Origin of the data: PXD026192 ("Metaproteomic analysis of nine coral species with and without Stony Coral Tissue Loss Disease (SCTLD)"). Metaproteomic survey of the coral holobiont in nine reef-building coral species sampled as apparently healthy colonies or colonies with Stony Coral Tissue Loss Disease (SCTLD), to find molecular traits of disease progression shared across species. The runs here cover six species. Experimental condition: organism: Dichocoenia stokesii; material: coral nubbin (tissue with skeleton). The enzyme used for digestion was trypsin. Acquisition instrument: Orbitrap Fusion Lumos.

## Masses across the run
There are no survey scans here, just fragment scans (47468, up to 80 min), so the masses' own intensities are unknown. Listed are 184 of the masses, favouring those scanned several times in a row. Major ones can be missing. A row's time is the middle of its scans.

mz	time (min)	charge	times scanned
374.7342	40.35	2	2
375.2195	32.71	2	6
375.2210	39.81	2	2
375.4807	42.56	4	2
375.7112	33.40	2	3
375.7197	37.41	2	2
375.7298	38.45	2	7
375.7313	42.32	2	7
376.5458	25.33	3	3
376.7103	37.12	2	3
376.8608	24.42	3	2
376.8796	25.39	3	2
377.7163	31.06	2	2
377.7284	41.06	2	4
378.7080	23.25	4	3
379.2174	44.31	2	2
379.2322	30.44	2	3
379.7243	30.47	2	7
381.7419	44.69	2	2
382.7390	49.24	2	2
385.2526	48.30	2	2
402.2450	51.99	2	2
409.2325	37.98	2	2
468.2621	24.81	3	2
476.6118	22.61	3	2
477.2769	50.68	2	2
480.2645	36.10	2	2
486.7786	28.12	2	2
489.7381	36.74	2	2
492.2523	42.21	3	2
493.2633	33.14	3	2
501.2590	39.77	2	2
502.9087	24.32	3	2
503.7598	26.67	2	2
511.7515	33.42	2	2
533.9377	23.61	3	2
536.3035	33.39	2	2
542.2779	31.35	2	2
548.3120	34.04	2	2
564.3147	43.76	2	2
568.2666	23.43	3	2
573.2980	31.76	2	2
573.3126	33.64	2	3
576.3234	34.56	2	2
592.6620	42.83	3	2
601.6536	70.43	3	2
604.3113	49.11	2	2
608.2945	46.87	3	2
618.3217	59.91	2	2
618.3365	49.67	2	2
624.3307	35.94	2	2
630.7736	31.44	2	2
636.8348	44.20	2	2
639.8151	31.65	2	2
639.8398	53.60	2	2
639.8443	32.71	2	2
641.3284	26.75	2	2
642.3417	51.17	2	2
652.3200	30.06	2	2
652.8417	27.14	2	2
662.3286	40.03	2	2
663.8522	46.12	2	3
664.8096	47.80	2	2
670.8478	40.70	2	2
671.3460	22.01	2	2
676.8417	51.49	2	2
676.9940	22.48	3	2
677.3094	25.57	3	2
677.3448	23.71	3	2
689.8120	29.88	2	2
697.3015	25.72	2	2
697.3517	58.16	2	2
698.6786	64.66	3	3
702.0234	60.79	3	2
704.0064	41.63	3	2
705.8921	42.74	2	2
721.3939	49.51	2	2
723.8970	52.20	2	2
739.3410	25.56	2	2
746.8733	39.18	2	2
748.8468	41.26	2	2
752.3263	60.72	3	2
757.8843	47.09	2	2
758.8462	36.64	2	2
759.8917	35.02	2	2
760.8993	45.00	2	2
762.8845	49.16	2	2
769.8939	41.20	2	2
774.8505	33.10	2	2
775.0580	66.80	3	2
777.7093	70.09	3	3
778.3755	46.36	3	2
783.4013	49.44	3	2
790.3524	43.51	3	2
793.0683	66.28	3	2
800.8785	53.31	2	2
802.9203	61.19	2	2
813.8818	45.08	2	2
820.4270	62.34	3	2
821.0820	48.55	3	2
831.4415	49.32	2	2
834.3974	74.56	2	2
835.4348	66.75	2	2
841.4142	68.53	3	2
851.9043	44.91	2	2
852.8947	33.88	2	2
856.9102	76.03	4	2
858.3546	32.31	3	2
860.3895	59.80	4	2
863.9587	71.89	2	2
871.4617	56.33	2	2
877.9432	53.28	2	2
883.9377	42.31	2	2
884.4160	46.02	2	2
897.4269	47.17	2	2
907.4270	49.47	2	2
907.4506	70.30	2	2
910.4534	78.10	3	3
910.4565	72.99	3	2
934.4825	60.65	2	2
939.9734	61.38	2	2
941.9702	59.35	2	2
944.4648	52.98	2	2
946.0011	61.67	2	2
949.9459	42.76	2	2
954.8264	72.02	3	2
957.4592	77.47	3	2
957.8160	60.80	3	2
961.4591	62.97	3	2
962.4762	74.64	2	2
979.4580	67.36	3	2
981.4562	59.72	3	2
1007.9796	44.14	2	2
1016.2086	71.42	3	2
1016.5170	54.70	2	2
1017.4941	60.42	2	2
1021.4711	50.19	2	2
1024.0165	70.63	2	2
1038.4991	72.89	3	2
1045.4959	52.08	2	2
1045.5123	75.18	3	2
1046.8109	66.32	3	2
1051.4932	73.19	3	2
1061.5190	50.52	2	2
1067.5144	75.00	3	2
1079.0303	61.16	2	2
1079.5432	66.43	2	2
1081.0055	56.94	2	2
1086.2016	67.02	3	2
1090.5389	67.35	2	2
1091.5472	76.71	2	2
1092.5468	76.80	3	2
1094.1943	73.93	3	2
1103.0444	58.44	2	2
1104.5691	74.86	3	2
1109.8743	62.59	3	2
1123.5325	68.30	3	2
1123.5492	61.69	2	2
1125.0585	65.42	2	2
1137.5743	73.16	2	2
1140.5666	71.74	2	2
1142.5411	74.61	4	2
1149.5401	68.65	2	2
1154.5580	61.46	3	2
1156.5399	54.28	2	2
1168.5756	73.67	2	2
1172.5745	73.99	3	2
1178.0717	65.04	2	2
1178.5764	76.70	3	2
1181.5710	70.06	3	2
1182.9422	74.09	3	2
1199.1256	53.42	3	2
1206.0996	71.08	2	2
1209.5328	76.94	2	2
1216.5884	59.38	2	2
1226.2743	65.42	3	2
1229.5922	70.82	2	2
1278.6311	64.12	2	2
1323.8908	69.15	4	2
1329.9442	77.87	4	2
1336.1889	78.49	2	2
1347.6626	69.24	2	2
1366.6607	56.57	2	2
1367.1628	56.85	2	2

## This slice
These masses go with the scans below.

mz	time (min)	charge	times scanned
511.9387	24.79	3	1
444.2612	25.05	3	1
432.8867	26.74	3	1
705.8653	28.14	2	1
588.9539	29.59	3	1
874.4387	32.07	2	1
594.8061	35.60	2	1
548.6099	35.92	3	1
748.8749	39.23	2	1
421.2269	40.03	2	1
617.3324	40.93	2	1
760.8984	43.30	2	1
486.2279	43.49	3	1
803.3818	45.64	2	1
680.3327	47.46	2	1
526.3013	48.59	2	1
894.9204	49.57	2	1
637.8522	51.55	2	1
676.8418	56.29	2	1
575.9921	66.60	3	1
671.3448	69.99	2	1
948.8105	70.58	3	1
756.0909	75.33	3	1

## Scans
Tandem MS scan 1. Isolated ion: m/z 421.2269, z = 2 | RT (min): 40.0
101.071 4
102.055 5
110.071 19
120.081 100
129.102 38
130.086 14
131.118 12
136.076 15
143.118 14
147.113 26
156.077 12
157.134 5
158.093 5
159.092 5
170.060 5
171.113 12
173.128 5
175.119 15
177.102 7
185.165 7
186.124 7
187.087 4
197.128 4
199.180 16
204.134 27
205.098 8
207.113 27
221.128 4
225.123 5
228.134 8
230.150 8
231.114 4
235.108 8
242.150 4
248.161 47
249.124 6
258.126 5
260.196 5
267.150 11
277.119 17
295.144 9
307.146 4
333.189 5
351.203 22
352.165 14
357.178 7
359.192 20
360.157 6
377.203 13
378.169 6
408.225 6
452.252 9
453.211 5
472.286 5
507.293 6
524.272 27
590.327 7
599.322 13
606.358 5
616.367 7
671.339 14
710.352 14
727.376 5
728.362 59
Ions assigned: imm(E) 102.055, imm(F) 120.081, y1-H2O 129.102, y1-NH3 130.086, a2 143.118, y1 147.113, b2 171.113, internal GF-CO 177.102, internal GF 205.098, y2-H2O 230.150, y2 248.161, internal FE-CO 249.124, internal FF-CO 267.150, internal FE 277.119, internal FF 295.144, internal GFF 352.165, y3-H2O 359.192, internal FET-H2O 360.157, y3 377.203, internal FET 378.169, y4 524.272, y5 671.339, y6-H2O 710.352, y6 728.362
Top hit: LGFFETK
Confidence: 95%
Other possibilities: none close

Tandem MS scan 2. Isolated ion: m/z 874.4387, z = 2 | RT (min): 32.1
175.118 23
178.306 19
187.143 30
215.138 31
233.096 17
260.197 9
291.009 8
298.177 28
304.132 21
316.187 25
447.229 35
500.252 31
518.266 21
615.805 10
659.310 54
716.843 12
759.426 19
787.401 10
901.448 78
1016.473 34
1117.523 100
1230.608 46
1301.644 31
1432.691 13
Ions assigned: y1 175.118, a2 187.143, b2 215.138, internal TM 233.096, b3-H2O 298.177, internal TMA 304.132, b3 316.187, b4 447.229, b5-H2O 500.252, b5 518.266, y12²⁺ 615.805, y6 659.310, y14²⁺ 716.843, y7 787.401, y9 901.448, y10 1016.473, y11 1117.523, y12 1230.608, b13 1301.644, y14 1432.691
Top hit: TLTMAITDGGKPDNTGR
Confidence: 99%
Other possibilities: none close

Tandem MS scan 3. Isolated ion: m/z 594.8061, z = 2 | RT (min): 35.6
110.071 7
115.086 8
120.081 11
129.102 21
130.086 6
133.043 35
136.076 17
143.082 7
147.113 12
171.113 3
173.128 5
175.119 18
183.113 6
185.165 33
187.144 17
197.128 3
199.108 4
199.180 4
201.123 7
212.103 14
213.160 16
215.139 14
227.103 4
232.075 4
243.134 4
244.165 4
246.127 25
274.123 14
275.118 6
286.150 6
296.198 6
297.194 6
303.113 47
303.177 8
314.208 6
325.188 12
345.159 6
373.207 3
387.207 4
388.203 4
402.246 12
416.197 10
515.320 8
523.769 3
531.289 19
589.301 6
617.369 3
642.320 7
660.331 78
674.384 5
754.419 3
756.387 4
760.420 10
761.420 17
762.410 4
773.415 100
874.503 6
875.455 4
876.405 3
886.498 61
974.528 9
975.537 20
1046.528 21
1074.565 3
Ions assigned: no ion series assigned
Top hit: unassigned

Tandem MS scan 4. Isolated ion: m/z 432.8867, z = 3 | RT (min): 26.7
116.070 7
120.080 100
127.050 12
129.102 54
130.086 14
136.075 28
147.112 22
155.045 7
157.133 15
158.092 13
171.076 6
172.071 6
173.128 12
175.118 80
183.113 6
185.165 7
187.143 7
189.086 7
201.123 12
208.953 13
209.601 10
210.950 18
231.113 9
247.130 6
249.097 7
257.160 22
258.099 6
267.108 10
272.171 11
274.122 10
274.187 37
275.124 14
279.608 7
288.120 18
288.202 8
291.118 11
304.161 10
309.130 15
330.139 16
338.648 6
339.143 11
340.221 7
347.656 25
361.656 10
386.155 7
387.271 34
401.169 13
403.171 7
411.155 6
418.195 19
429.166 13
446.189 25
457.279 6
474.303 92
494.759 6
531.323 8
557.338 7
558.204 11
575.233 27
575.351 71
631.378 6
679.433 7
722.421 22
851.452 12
Ions assigned: imm(F) 120.080, b2-NH3 155.045, y1-NH3 158.092, internal TS-H2O 171.076, b2 172.071, internal SL-CO 173.128, y1 175.118, internal SL-H2O 183.113, internal TS 189.086, internal SL 201.123, internal HH-CO 247.130, internal HE-H2O 249.097, y2-NH3 257.160, internal HE 267.108, y2 274.187, internal HH 275.124, b5-NH3²⁺ 279.608, b5²⁺ 288.120, b3-H2O 291.118, b3 309.130, b6²⁺ 361.656, y3 387.271, b7-H2O²⁺ 403.171, a4 418.195, b4-NH3 429.166, b4 446.189, y4-NH3 457.279, y4 474.303, y8²⁺ 494.759, y5-H2O 557.338, b5-NH3 558.204, b5 575.233, y5 575.351, y6 722.421, y7 851.452
Top hit: GNHHEFTSLVR
Confidence: 99%
Other possibilities: none close

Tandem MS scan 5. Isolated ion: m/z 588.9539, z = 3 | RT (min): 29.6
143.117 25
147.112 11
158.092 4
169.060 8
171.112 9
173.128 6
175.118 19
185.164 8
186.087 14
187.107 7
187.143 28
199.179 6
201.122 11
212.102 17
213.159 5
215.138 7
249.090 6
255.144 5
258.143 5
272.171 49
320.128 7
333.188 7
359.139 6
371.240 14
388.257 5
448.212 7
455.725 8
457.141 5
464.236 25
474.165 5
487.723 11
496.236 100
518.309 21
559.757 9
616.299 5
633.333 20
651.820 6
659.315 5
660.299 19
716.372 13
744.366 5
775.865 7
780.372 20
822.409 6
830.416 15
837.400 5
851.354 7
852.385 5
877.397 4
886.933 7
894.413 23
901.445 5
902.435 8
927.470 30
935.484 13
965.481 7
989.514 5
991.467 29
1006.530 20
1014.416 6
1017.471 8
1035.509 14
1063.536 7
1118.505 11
Ions assigned: y1-NH3 158.092, y1 175.118, a2 187.143, b2 215.138, y3 333.188, y4 448.212, y11²⁺ 559.757, y12²⁺ 616.299, y13²⁺ 651.820, b13²⁺ 659.315, y6 660.299, y15²⁺ 775.865, y9 902.435, y10 1017.471, y11 1118.505
Top hit: TLTM(+15.99)AITDGGKPDN(+0.98)TGR
Confidence: 98%
Other possibilities: none close

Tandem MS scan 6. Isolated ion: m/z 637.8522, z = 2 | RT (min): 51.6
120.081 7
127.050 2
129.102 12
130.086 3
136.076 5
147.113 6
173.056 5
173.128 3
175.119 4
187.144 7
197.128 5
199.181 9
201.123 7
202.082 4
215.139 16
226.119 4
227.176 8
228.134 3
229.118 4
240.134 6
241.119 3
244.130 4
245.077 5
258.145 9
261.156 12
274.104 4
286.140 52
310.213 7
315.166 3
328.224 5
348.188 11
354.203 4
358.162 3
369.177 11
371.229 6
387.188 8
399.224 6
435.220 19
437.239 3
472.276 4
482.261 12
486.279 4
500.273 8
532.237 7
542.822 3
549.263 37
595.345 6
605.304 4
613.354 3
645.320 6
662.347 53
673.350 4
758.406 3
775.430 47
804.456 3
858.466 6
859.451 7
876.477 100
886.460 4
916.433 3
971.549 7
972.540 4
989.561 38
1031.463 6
Ions assigned: y1-H2O 129.102, y1-NH3 130.086, y1 147.113, b2 173.056, internal LT-CO 187.144, internal LT-H2O 197.128, internal IL-CO 199.181, internal DI-CO 201.123, internal NS 202.082, internal LT 215.139, internal IL 227.176, internal LN 228.134, internal DI 229.118, y2-NH3 244.130, a3 258.145, y2 261.156, b3 286.140, internal ILT-H2O 310.213, internal LNS 315.166, internal ILT 328.224, y3 348.188, a4 371.229, b4 399.224, y4 435.220, a5 472.276, b5-H2O 482.261, y9-H2O²⁺ 486.279, b5 500.273, y5-NH3 532.237, y10-H2O²⁺ 542.822, y5 549.263, b6-H2O 595.345, b6 613.354, y6-NH3 645.320, y6 662.347, y7-NH3 758.406, y7 775.430, y8-H2O 858.466, y8-NH3 859.451, y8 876.477, y9-H2O 971.549, y9-NH3 972.540, y9 989.561
Top hit: GDILTLLNSSNK
Confidence: 99%
Other possibilities: none close

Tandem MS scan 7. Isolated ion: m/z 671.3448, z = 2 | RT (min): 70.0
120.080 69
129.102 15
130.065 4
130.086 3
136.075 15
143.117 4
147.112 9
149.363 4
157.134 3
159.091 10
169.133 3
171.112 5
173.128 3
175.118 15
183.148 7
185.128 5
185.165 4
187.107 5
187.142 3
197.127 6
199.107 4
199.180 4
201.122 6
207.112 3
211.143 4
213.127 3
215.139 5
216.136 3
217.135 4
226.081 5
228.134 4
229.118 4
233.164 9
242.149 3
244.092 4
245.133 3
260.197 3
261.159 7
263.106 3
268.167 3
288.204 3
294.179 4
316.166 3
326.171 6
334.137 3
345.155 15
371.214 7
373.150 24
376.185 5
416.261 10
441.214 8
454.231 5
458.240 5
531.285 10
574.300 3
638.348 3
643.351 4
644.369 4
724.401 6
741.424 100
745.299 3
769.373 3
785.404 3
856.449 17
Ions assigned: imm(F) 120.080, y1 175.118, internal PL-CO 183.148, internal LD-CO 201.122, internal PL 211.143, b2 226.081, internal LD 229.118, internal FL-CO 233.164, internal QL 242.149, internal DQ 244.092, internal FL 261.159, y2 288.204, internal LDP 326.171, a3 345.155, y6²⁺ 371.214, b3 373.150, internal FLD 376.185, y3 416.261, internal PLDQ 454.231, y4 531.285, y5 644.369, y6-NH3 724.401, y6 741.424, y7 856.449
Top hit: (-17.03)-QNFLDPLDQLR
Confidence: 99%
Other possibilities: none close

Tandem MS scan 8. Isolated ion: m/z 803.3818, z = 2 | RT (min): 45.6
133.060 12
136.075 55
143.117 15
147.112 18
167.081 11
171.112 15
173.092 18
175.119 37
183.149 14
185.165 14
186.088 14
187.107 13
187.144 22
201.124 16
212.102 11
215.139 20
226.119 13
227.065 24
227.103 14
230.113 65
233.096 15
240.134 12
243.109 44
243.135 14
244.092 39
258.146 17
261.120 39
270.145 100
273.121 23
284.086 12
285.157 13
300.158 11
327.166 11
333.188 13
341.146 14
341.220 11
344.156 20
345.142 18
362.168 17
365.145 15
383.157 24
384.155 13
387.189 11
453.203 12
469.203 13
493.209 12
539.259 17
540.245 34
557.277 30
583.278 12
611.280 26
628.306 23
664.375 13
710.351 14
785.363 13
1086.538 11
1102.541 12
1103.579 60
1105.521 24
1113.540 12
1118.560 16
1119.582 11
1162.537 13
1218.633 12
Ions assigned: y1 133.060, internal AGG 186.088, internal AVS-H2O 240.134, y2-H2O 243.109, y2-NH3 244.092, internal AVS 258.146, y2 261.120, b3 273.121, internal AGGV 285.157, internal GLE 300.158, b4 344.156, y3-NH3 345.142, y3 362.168, b5-NH3 384.155, internal SGLE 387.189, y4 493.209, b7-H2O 539.259, b7-NH3 540.245, b7 557.277, b8-NH3 611.280, b8 628.306, b9-NH3 710.351
Top hit: ASNAGGVAVSGLEMTQN
Confidence: 99%
Other possibilities: none close

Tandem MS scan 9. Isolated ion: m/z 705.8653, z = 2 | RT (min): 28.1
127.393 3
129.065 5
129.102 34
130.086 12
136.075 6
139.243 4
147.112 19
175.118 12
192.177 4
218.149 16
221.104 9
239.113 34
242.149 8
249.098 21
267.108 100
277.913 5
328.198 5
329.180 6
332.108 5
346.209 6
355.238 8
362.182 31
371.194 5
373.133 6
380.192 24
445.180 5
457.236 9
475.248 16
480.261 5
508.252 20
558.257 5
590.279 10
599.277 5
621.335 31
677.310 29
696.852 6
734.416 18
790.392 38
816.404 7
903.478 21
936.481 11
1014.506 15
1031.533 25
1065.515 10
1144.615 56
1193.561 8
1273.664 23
Ions assigned: y1-H2O 129.102, y1-NH3 130.086, y1 147.112, y2 218.149, a2 239.113, internal IQ 242.149, b2-H2O 249.098, b2 267.108, y3-H2O 328.198, y3-NH3 329.180, internal SDE 332.108, y3 346.209, b3-H2O 362.182, internal EIQ 371.194, internal DEQ 373.133, b3 380.192, y4-H2O 457.236, y4 475.248, b4 508.252, y5 590.279, b5 621.335, y6 677.310, parent-H2O²⁺ 696.852, b6 734.416, y7 790.392, y8 903.478, b8 936.481, y9-NH3 1014.506, y9 1031.533, b9 1065.515, y10 1144.615, b10 1193.561, y11 1273.664
Top hit: HEIQIISDEQAK
Confidence: 99%
Other possibilities: none close

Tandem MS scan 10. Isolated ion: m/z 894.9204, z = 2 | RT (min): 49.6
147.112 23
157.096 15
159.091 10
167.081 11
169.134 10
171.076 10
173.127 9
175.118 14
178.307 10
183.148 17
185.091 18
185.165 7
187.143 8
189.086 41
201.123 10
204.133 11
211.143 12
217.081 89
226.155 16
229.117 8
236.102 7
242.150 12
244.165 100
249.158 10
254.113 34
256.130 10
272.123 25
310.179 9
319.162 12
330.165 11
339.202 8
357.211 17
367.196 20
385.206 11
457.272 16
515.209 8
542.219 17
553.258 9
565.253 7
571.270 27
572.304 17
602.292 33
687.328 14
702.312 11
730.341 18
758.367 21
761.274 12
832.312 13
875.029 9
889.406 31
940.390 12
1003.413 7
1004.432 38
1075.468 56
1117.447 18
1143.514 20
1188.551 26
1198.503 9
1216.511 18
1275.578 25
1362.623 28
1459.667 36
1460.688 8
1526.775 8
Ions assigned: y1 147.112, internal PS-CO 157.096, internal PS-H2O 167.081, internal SL-CO 173.127, internal LP-CO 183.148, internal PS 185.091, a2 189.086, internal SL 201.123, internal LP 211.143, b2 217.081, y2-H2O 226.155, y2 244.165, internal PSS-H2O 254.113, internal PSS 272.123, b3 330.165, internal LPSS 385.206, y4 457.272, internal PSSLAD 571.270, y5 572.304, y6 687.328, y14²⁺ 730.341, y7 758.367, y8 889.406, y9 1004.432, y10 1075.468, y11 1188.551, y12 1275.578, y13 1362.623, y14 1459.667
Top hit: SELPSSLADMADDNVPK
Confidence: 99%
Other possibilities: none close

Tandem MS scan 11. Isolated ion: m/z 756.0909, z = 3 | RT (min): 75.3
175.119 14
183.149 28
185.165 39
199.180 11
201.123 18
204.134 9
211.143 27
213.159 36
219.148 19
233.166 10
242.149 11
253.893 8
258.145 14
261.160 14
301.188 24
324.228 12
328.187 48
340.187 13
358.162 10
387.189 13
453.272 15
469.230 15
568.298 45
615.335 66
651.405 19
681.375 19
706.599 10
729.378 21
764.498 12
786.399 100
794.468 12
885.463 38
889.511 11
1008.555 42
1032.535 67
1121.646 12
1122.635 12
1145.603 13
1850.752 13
Ions assigned: internal LP-CO 183.149, a2 185.165, internal LP 211.143, b2 213.159, internal LF-CO 233.166, y2-H2O 258.145, internal LF 261.160, internal LPL 324.228, b3 328.187, internal PLE 340.187, internal LED 358.162, y3-H2O 387.189, internal PLLE 453.272, internal PLEE 469.230, internal PLLED 568.298, y5 615.335, b6 651.405, y6 729.378, b7 764.498, y7 786.399, y8 885.463, b9 1008.555, y9 1032.535, b10 1121.646, y10 1145.603
Top hit: LVDLPLLEDLLFVGNPLEEK
Confidence: 99%
Other possibilities: none close

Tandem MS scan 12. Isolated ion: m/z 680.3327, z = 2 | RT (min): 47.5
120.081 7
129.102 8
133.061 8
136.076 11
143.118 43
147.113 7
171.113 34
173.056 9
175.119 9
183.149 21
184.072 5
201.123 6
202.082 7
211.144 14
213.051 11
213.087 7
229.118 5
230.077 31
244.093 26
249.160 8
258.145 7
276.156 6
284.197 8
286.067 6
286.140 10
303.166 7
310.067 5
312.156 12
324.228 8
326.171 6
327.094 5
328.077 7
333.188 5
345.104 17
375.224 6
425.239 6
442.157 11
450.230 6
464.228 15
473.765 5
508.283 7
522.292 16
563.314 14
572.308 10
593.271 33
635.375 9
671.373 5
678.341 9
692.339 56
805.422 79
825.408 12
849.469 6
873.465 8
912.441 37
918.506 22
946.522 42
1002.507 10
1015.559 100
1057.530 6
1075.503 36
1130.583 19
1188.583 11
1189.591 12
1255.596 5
Ions assigned: y1 175.119, a2 202.082, b2-NH3 213.051, b2 230.077, internal DPV 312.156, b3-H2O 327.094, b3-NH3 328.077, y3 333.188, b3 345.104, internal DPVL 425.239, b4 442.157, y4 464.228, y9²⁺ 508.283, y5 593.271, y8 918.506, y9 1015.559, y10 1130.583
Top hit: NN(+0.98)DPVLIEMASR
Confidence: 55%
Other possibilities: N(+0.98)NDPVLIEMASR [40%]

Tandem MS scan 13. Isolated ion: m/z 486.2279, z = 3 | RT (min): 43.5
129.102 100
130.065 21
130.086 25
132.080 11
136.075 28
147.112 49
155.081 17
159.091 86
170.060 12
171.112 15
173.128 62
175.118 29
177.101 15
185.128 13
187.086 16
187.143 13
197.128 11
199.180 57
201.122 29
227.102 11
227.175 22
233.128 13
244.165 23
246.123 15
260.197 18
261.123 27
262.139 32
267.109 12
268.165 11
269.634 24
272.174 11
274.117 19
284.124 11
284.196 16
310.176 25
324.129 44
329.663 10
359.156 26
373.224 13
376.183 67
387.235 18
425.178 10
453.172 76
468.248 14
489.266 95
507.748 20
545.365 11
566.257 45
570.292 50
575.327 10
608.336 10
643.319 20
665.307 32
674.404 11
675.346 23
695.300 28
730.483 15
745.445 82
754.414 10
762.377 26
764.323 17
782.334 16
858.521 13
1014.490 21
Ions assigned: y1-H2O 129.102, y1-NH3 130.086, y1 147.112, imm(W) 159.091, y2 262.139, b3 324.129, y5-NH3²⁺ 329.663, y3-NH3 359.156, y3 376.183, a4 425.178, b4 453.172, y4 489.266, b5 566.257, y5 675.346, b6 695.300, y6 762.377, b7-H2O 764.323, b7 782.334
Top hit: DAHELESWINDK
Confidence: 99%
Other possibilities: none close

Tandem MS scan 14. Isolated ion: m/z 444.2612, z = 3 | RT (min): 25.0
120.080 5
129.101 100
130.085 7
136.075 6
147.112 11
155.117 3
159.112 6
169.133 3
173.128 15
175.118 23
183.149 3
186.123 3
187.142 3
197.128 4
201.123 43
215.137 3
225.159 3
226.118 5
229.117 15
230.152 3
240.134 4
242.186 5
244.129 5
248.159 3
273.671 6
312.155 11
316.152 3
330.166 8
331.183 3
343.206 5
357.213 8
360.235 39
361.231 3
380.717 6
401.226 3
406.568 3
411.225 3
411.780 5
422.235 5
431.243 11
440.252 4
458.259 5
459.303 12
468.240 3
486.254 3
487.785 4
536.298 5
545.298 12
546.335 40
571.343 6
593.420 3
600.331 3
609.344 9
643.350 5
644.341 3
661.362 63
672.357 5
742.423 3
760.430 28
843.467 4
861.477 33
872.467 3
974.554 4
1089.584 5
Ions assigned: y1 175.118, b2-NH3 225.159, y4²⁺ 230.152, b2 242.186, internal DLT-H2O 312.155, internal DLT 330.166, y3-NH3 343.206, b3 357.213, y3 360.235, y7²⁺ 380.717, b7²⁺ 401.226, y8-H2O²⁺ 422.235, y8²⁺ 431.243, y4 459.303, y9²⁺ 487.785, y10-H2O²⁺ 536.298, y10²⁺ 545.298, b5 571.343, y7-H2O 742.423, y7 760.430, y8-H2O 843.467, y8 861.477, b8 872.467, y9 974.554, y10 1089.584
Top hit: VK(+14.02)DLTSE(+14.02)AVGKR
Confidence: 75%
Other possibilities: another sequence or form [25%]

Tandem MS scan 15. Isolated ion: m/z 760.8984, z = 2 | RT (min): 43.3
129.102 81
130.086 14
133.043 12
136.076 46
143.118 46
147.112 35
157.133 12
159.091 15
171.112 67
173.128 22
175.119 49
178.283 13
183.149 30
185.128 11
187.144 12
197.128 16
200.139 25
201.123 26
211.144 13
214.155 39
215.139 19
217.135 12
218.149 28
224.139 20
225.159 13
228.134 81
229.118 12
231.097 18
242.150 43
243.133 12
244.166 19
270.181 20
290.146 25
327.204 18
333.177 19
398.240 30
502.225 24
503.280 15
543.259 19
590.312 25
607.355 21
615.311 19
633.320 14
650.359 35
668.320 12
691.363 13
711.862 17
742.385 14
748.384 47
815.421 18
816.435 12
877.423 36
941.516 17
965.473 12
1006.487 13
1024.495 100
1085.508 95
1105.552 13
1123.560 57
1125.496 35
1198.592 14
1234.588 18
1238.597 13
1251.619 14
Ions assigned: y1-H2O 129.102, y1-NH3 130.086, a2 143.118, y1 147.112, b2 171.112, y2-H2O 200.139, y2-NH3 201.123, y2 218.149, b3 270.181, internal VVQ 327.204, y3 333.177, b4 398.240, y5 503.280, y6 590.312, y7 691.363, y8 748.384, y9 877.423, y10-H2O 1006.487, y10 1024.495, y11-H2O 1105.552, y11 1123.560, y12-NH3 1234.588, y12 1251.619
Top hit: AVVQVFEGTSGIDAK
Confidence: 90%
Other possibilities: none close

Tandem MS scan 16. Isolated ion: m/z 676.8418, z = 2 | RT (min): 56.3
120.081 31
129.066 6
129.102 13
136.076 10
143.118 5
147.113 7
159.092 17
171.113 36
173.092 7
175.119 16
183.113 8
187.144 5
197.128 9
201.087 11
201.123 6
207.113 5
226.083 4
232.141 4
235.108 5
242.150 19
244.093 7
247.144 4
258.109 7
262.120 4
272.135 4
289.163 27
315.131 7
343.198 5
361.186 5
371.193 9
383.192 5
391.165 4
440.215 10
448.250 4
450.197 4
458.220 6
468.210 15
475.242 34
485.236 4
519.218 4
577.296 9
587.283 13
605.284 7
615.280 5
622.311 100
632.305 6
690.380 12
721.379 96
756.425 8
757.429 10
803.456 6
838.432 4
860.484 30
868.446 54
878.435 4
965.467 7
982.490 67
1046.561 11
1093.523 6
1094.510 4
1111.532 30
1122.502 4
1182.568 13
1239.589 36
Ions assigned: imm(F) 120.081, internal GA 129.066, a2 143.118, imm(W) 159.092, b2 171.113, internal AE-CO 173.092, y1 175.119, internal AE 201.087, internal EN-H2O 226.083, y2 232.141, b3 242.150, internal EN 244.093, internal FV 247.144, internal GAE 258.109, internal NF 262.120, y3-NH3 272.135, y3 289.163, internal AEN 315.131, a4 343.198, internal NFV 361.186, b4 371.193, internal ENF 391.165, b5-NH3 468.210, y4 475.242, b5 485.236, y5-NH3 605.284, b6-NH3 615.280, y5 622.311, b6 632.305, y6 721.379, y7 868.446, b8 878.435, y8-NH3 965.467, y8 982.490, y9-H2O 1093.523, y9-NH3 1094.510, y9 1111.532, y10 1182.568, y11 1239.589
Top hit: LGAENFVFWGGR
Confidence: 99%
Other possibilities: none close

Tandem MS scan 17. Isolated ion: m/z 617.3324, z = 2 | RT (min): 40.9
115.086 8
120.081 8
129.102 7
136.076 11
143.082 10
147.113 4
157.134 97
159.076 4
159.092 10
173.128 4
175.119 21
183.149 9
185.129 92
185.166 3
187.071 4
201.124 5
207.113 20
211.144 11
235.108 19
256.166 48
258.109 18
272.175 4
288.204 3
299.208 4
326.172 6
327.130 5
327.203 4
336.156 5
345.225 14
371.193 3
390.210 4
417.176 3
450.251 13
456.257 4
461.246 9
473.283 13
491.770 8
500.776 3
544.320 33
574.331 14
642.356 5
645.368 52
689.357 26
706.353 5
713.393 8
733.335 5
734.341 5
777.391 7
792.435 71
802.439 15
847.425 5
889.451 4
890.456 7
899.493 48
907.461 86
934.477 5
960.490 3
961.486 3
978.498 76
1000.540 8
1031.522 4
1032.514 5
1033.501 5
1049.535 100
Ions assigned: internal AA-CO 115.086, imm(F) 120.081, internal AA 143.082, a2 157.134, internal AD-CO 159.076, y1 175.119, b2 185.129, internal AD 187.071, b3 256.166, internal AAD 258.109, y2 288.204, a4 299.208, b4 327.203, y3 345.225, internal LAAD 371.193, y4-NH3 456.257, y4 473.283, y5 544.320, y6 645.368, y7 792.435, y8 907.461, y9-H2O 960.490, y9-H2O isotope 961.486, y9 978.498, y10-H2O 1031.522, y10-NH3 1032.514, y10 1049.535
Top hit: ALAADFTAQGIR
Confidence: 99%
Other possibilities: none close

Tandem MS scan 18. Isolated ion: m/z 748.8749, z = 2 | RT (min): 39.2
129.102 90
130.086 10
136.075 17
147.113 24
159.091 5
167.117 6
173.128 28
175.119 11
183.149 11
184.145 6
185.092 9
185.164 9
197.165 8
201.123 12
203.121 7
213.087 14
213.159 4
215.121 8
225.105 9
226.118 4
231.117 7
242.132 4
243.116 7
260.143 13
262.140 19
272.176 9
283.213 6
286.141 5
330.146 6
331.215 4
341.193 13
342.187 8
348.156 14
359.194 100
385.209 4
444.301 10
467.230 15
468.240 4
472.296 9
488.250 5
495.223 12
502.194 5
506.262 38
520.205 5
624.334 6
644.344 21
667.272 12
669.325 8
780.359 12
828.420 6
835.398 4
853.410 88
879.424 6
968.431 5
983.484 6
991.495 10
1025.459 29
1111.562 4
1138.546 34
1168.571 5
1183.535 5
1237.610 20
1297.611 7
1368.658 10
Ions assigned: y1-H2O 129.102, y1-NH3 130.086, imm(Y) 136.075, y1 147.113, internal PS 185.092, internal VI-CO 185.164, internal MV-CO 203.121, internal DP 213.087, internal VI 213.159, internal MV 231.117, b2-H2O 242.132, b2-NH3 243.116, b2 260.143, y2 262.140, internal IGD 286.141, internal PSY-H2O 330.146, a3 331.215, b3-NH3 342.187, internal PSY 348.156, y3 359.194, internal VIGD 385.209, a4 444.301, b4 472.296, y4-H2O 488.250, internal PSYF 495.223, y4 506.262, b6 644.344, y5 669.325, y7-H2O 835.398, y7 853.410, y8 968.431, b9 991.495, y9 1025.459, y11 1237.610, y12 1368.658
Top hit: KMVIGDPSYFPDK
Confidence: 99%
Other possibilities: none close

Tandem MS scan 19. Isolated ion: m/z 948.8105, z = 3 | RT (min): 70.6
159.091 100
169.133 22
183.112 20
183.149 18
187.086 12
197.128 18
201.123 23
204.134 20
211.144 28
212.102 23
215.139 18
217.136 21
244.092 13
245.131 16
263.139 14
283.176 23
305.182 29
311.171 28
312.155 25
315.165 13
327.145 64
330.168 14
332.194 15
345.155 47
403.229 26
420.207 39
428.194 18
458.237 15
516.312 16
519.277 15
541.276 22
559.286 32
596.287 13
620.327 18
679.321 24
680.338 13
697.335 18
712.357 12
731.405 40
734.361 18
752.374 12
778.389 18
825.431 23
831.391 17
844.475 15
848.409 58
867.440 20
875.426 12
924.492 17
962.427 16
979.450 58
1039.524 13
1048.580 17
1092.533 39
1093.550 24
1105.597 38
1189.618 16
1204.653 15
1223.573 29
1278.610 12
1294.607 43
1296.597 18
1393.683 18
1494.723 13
Ions assigned: imm(W) 159.091, internal PV-CO 169.133, internal PV 197.128, y2-NH3 201.123, internal PGG 212.102, internal IT 215.139, internal ML-CO 217.136, internal ML 245.131, y3 305.182, internal VPGG 311.171, internal NTV 315.165, b3-H2O 327.145, b3 345.155, y4 420.207, b4 458.237, y5 519.277, b5-H2O 541.276, b5 559.286, y6 620.327, y13²⁺ 697.335, y7 734.361, y8-NH3 831.391, y8 848.409, y9-NH3 962.427, y9 979.450, y10 1092.533, y11 1223.573, y12 1294.607, y13 1393.683, y14 1494.723
Top hit: ASWITPVPGGVGPMTVAMLMNNTVDSAK
Confidence: 99%
Other possibilities: none close

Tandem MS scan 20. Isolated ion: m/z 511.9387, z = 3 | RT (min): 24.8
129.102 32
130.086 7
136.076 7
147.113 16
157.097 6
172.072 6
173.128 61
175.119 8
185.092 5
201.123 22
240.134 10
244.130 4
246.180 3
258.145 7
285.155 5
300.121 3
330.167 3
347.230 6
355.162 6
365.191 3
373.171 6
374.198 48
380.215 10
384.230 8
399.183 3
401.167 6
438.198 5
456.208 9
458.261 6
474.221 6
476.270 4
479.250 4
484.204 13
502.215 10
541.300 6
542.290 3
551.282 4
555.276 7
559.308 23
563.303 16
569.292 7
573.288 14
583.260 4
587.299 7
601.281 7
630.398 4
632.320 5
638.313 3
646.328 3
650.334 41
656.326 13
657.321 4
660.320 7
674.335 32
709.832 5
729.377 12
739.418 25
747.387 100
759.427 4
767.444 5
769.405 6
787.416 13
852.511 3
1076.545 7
Ions assigned: y1-H2O 129.102, y1-NH3 130.086, y1 147.113, internal PS-CO 157.097, a2 173.128, internal PS 185.092, b2 201.123, internal EK-H2O 240.134, internal KN(+0.98) 244.130, y2 246.180, internal EK 258.145, b3 330.167, y3 347.230, internal EKN(+0.98)-H2O 355.162, y7-H2O²⁺ 365.191, internal EKN(+0.98) 373.171, y7²⁺ 374.198, internal PSSE 401.167, b4 458.261, internal EKN(+0.98)T 474.221, y4 476.270, internal PSSET 502.215, b5-H2O 555.276, y5 563.303, b5 573.288, internal PSSETV 601.281, y6-H2O 632.320, y6 650.334, b6-H2O 656.326, b6 674.335, y7-H2O 729.377, y7 747.387, a7 759.427, b7-H2O 769.405, b7 787.416, y10 1076.545
Top hit: TVEKN(+0.98)TLPSSETVK
Confidence: 99%
Other possibilities: none close

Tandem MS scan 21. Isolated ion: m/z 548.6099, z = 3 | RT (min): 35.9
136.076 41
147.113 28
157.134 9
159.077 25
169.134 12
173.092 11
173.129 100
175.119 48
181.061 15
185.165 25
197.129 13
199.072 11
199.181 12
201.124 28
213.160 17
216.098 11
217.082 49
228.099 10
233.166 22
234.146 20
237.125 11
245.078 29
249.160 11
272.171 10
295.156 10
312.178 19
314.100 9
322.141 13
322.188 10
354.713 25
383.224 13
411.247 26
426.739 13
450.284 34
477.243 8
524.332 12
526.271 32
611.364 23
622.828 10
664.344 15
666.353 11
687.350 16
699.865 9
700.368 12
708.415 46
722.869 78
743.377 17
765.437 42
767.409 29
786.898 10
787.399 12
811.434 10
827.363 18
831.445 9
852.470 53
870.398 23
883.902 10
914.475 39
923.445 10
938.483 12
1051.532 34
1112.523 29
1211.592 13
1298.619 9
Ions assigned: imm(Y) 136.076, y1 147.113, b2 159.077, b3-H2O 228.099, internal SAY 322.141, y3 450.284, y8²⁺ 526.271, y10²⁺ 664.344, y5 666.353, y11²⁺ 699.865, y11²⁺ isotope 700.368, y12²⁺ 743.377, y6 767.409, y13²⁺ 786.898, y13²⁺ isotope 787.399, y7 914.475, y8 1051.532
Top hit: ASSAYIHFTTDFRK
Confidence: 99%
Other possibilities: none close

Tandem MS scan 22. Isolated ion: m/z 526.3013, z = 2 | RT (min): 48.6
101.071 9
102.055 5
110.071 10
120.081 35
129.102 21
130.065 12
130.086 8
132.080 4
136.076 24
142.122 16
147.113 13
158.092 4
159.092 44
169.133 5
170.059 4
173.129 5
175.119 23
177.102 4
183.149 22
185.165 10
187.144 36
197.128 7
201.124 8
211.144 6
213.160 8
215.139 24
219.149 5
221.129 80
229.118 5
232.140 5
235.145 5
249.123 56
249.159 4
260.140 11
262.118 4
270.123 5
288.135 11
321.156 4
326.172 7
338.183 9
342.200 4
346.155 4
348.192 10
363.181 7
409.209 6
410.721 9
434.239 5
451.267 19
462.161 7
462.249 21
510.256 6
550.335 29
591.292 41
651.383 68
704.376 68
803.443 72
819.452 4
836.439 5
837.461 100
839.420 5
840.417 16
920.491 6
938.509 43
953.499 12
Ions assigned: imm(Y) 136.076, y1-NH3 158.092, imm(W) 159.092, internal TV-CO 173.129, y1 175.119, internal VL-CO 185.165, a2 187.144, b2-H2O 197.128, internal TV 201.124, internal VL 213.160, b2 215.139, internal TW-CO 260.140, internal TW-H2O 270.123, internal TW 288.135, y2-NH3 321.156, y2 338.183, y6-NH3²⁺ 410.721, y3-NH3 434.239, y3 451.267, y4 550.335, y5 651.383, y6-H2O 819.452, y6 837.461, y7-H2O 920.491, y7 938.509
Top hit: ITWTVLYR
Confidence: 99%
Other possibilities: none close
Likely interfering peptide: TFVLEVMGR, charge 2, m/z 526.28; its peaks: y2 232.140, b2 249.123, b3 348.192, y3 363.181, y4 462.249, y5 591.292, y6 704.376, y7 803.443

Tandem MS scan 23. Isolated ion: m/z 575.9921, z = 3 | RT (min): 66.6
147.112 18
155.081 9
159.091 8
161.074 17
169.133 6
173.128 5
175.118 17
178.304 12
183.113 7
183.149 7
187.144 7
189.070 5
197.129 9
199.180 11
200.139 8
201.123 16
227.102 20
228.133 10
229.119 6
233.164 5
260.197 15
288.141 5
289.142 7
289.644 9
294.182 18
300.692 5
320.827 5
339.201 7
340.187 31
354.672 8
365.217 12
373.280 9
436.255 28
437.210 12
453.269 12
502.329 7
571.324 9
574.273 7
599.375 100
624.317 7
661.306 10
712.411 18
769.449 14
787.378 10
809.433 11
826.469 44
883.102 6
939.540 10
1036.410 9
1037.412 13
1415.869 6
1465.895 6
Ions assigned: y1 147.112, a2 161.074, internal PV-CO 169.133, y3²⁺ 187.144, b2 189.070, internal PV 197.129, internal LN-CO 200.139, internal PE 227.102, internal LN 228.133, y2 260.197, internal PPV 294.182, internal PVAA 339.201, internal IPE 340.187, internal PPVA 365.217, y3 373.280, internal PPVAA 436.255, internal IPEI 453.269, y5 599.375, b7 624.317, y13-NH3²⁺ 712.411, y14²⁺ 769.449, b8 787.378
Top hit: GMPPVAAYLNIPEIIK
Confidence: 99%
Other possibilities: none close

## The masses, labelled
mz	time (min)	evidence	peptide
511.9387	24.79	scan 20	TVEKN(+0.98)TLPSSETVK
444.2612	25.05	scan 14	VK(+14.02)DLTSE(+14.02)AVGKR (uncertain)
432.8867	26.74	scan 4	GNHHEFTSLVR
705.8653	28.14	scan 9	HEIQIISDEQAK
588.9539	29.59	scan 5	TLTM(+15.99)AITDGGKPDN(+0.98)TGR
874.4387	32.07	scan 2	TLTMAITDGGKPDNTGR
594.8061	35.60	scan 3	unknown
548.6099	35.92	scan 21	ASSAYIHFTTDFRK
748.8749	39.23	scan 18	KMVIGDPSYFPDK
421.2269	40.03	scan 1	LGFFETK
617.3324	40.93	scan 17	ALAADFTAQGIR
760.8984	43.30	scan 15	AVVQVFEGTSGIDAK
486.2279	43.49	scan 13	DAHELESWINDK
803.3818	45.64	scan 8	ASNAGGVAVSGLEMTQN
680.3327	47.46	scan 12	NN(+0.98)DPVLIEMASR (site uncertain)
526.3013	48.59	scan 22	ITWTVLYR
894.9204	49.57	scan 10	SELPSSLADMADDNVPK
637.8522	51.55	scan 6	GDILTLLNSSNK
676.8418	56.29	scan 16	LGAENFVFWGGR
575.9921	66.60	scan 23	GMPPVAAYLNIPEIIK
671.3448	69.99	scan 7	(-17.03)-QNFLDPLDQLR
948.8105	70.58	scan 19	ASWITPVPGGVGPMTVAMLMNNTVDSAK
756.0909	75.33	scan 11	LVDLPLLEDLLFVGNPLEEK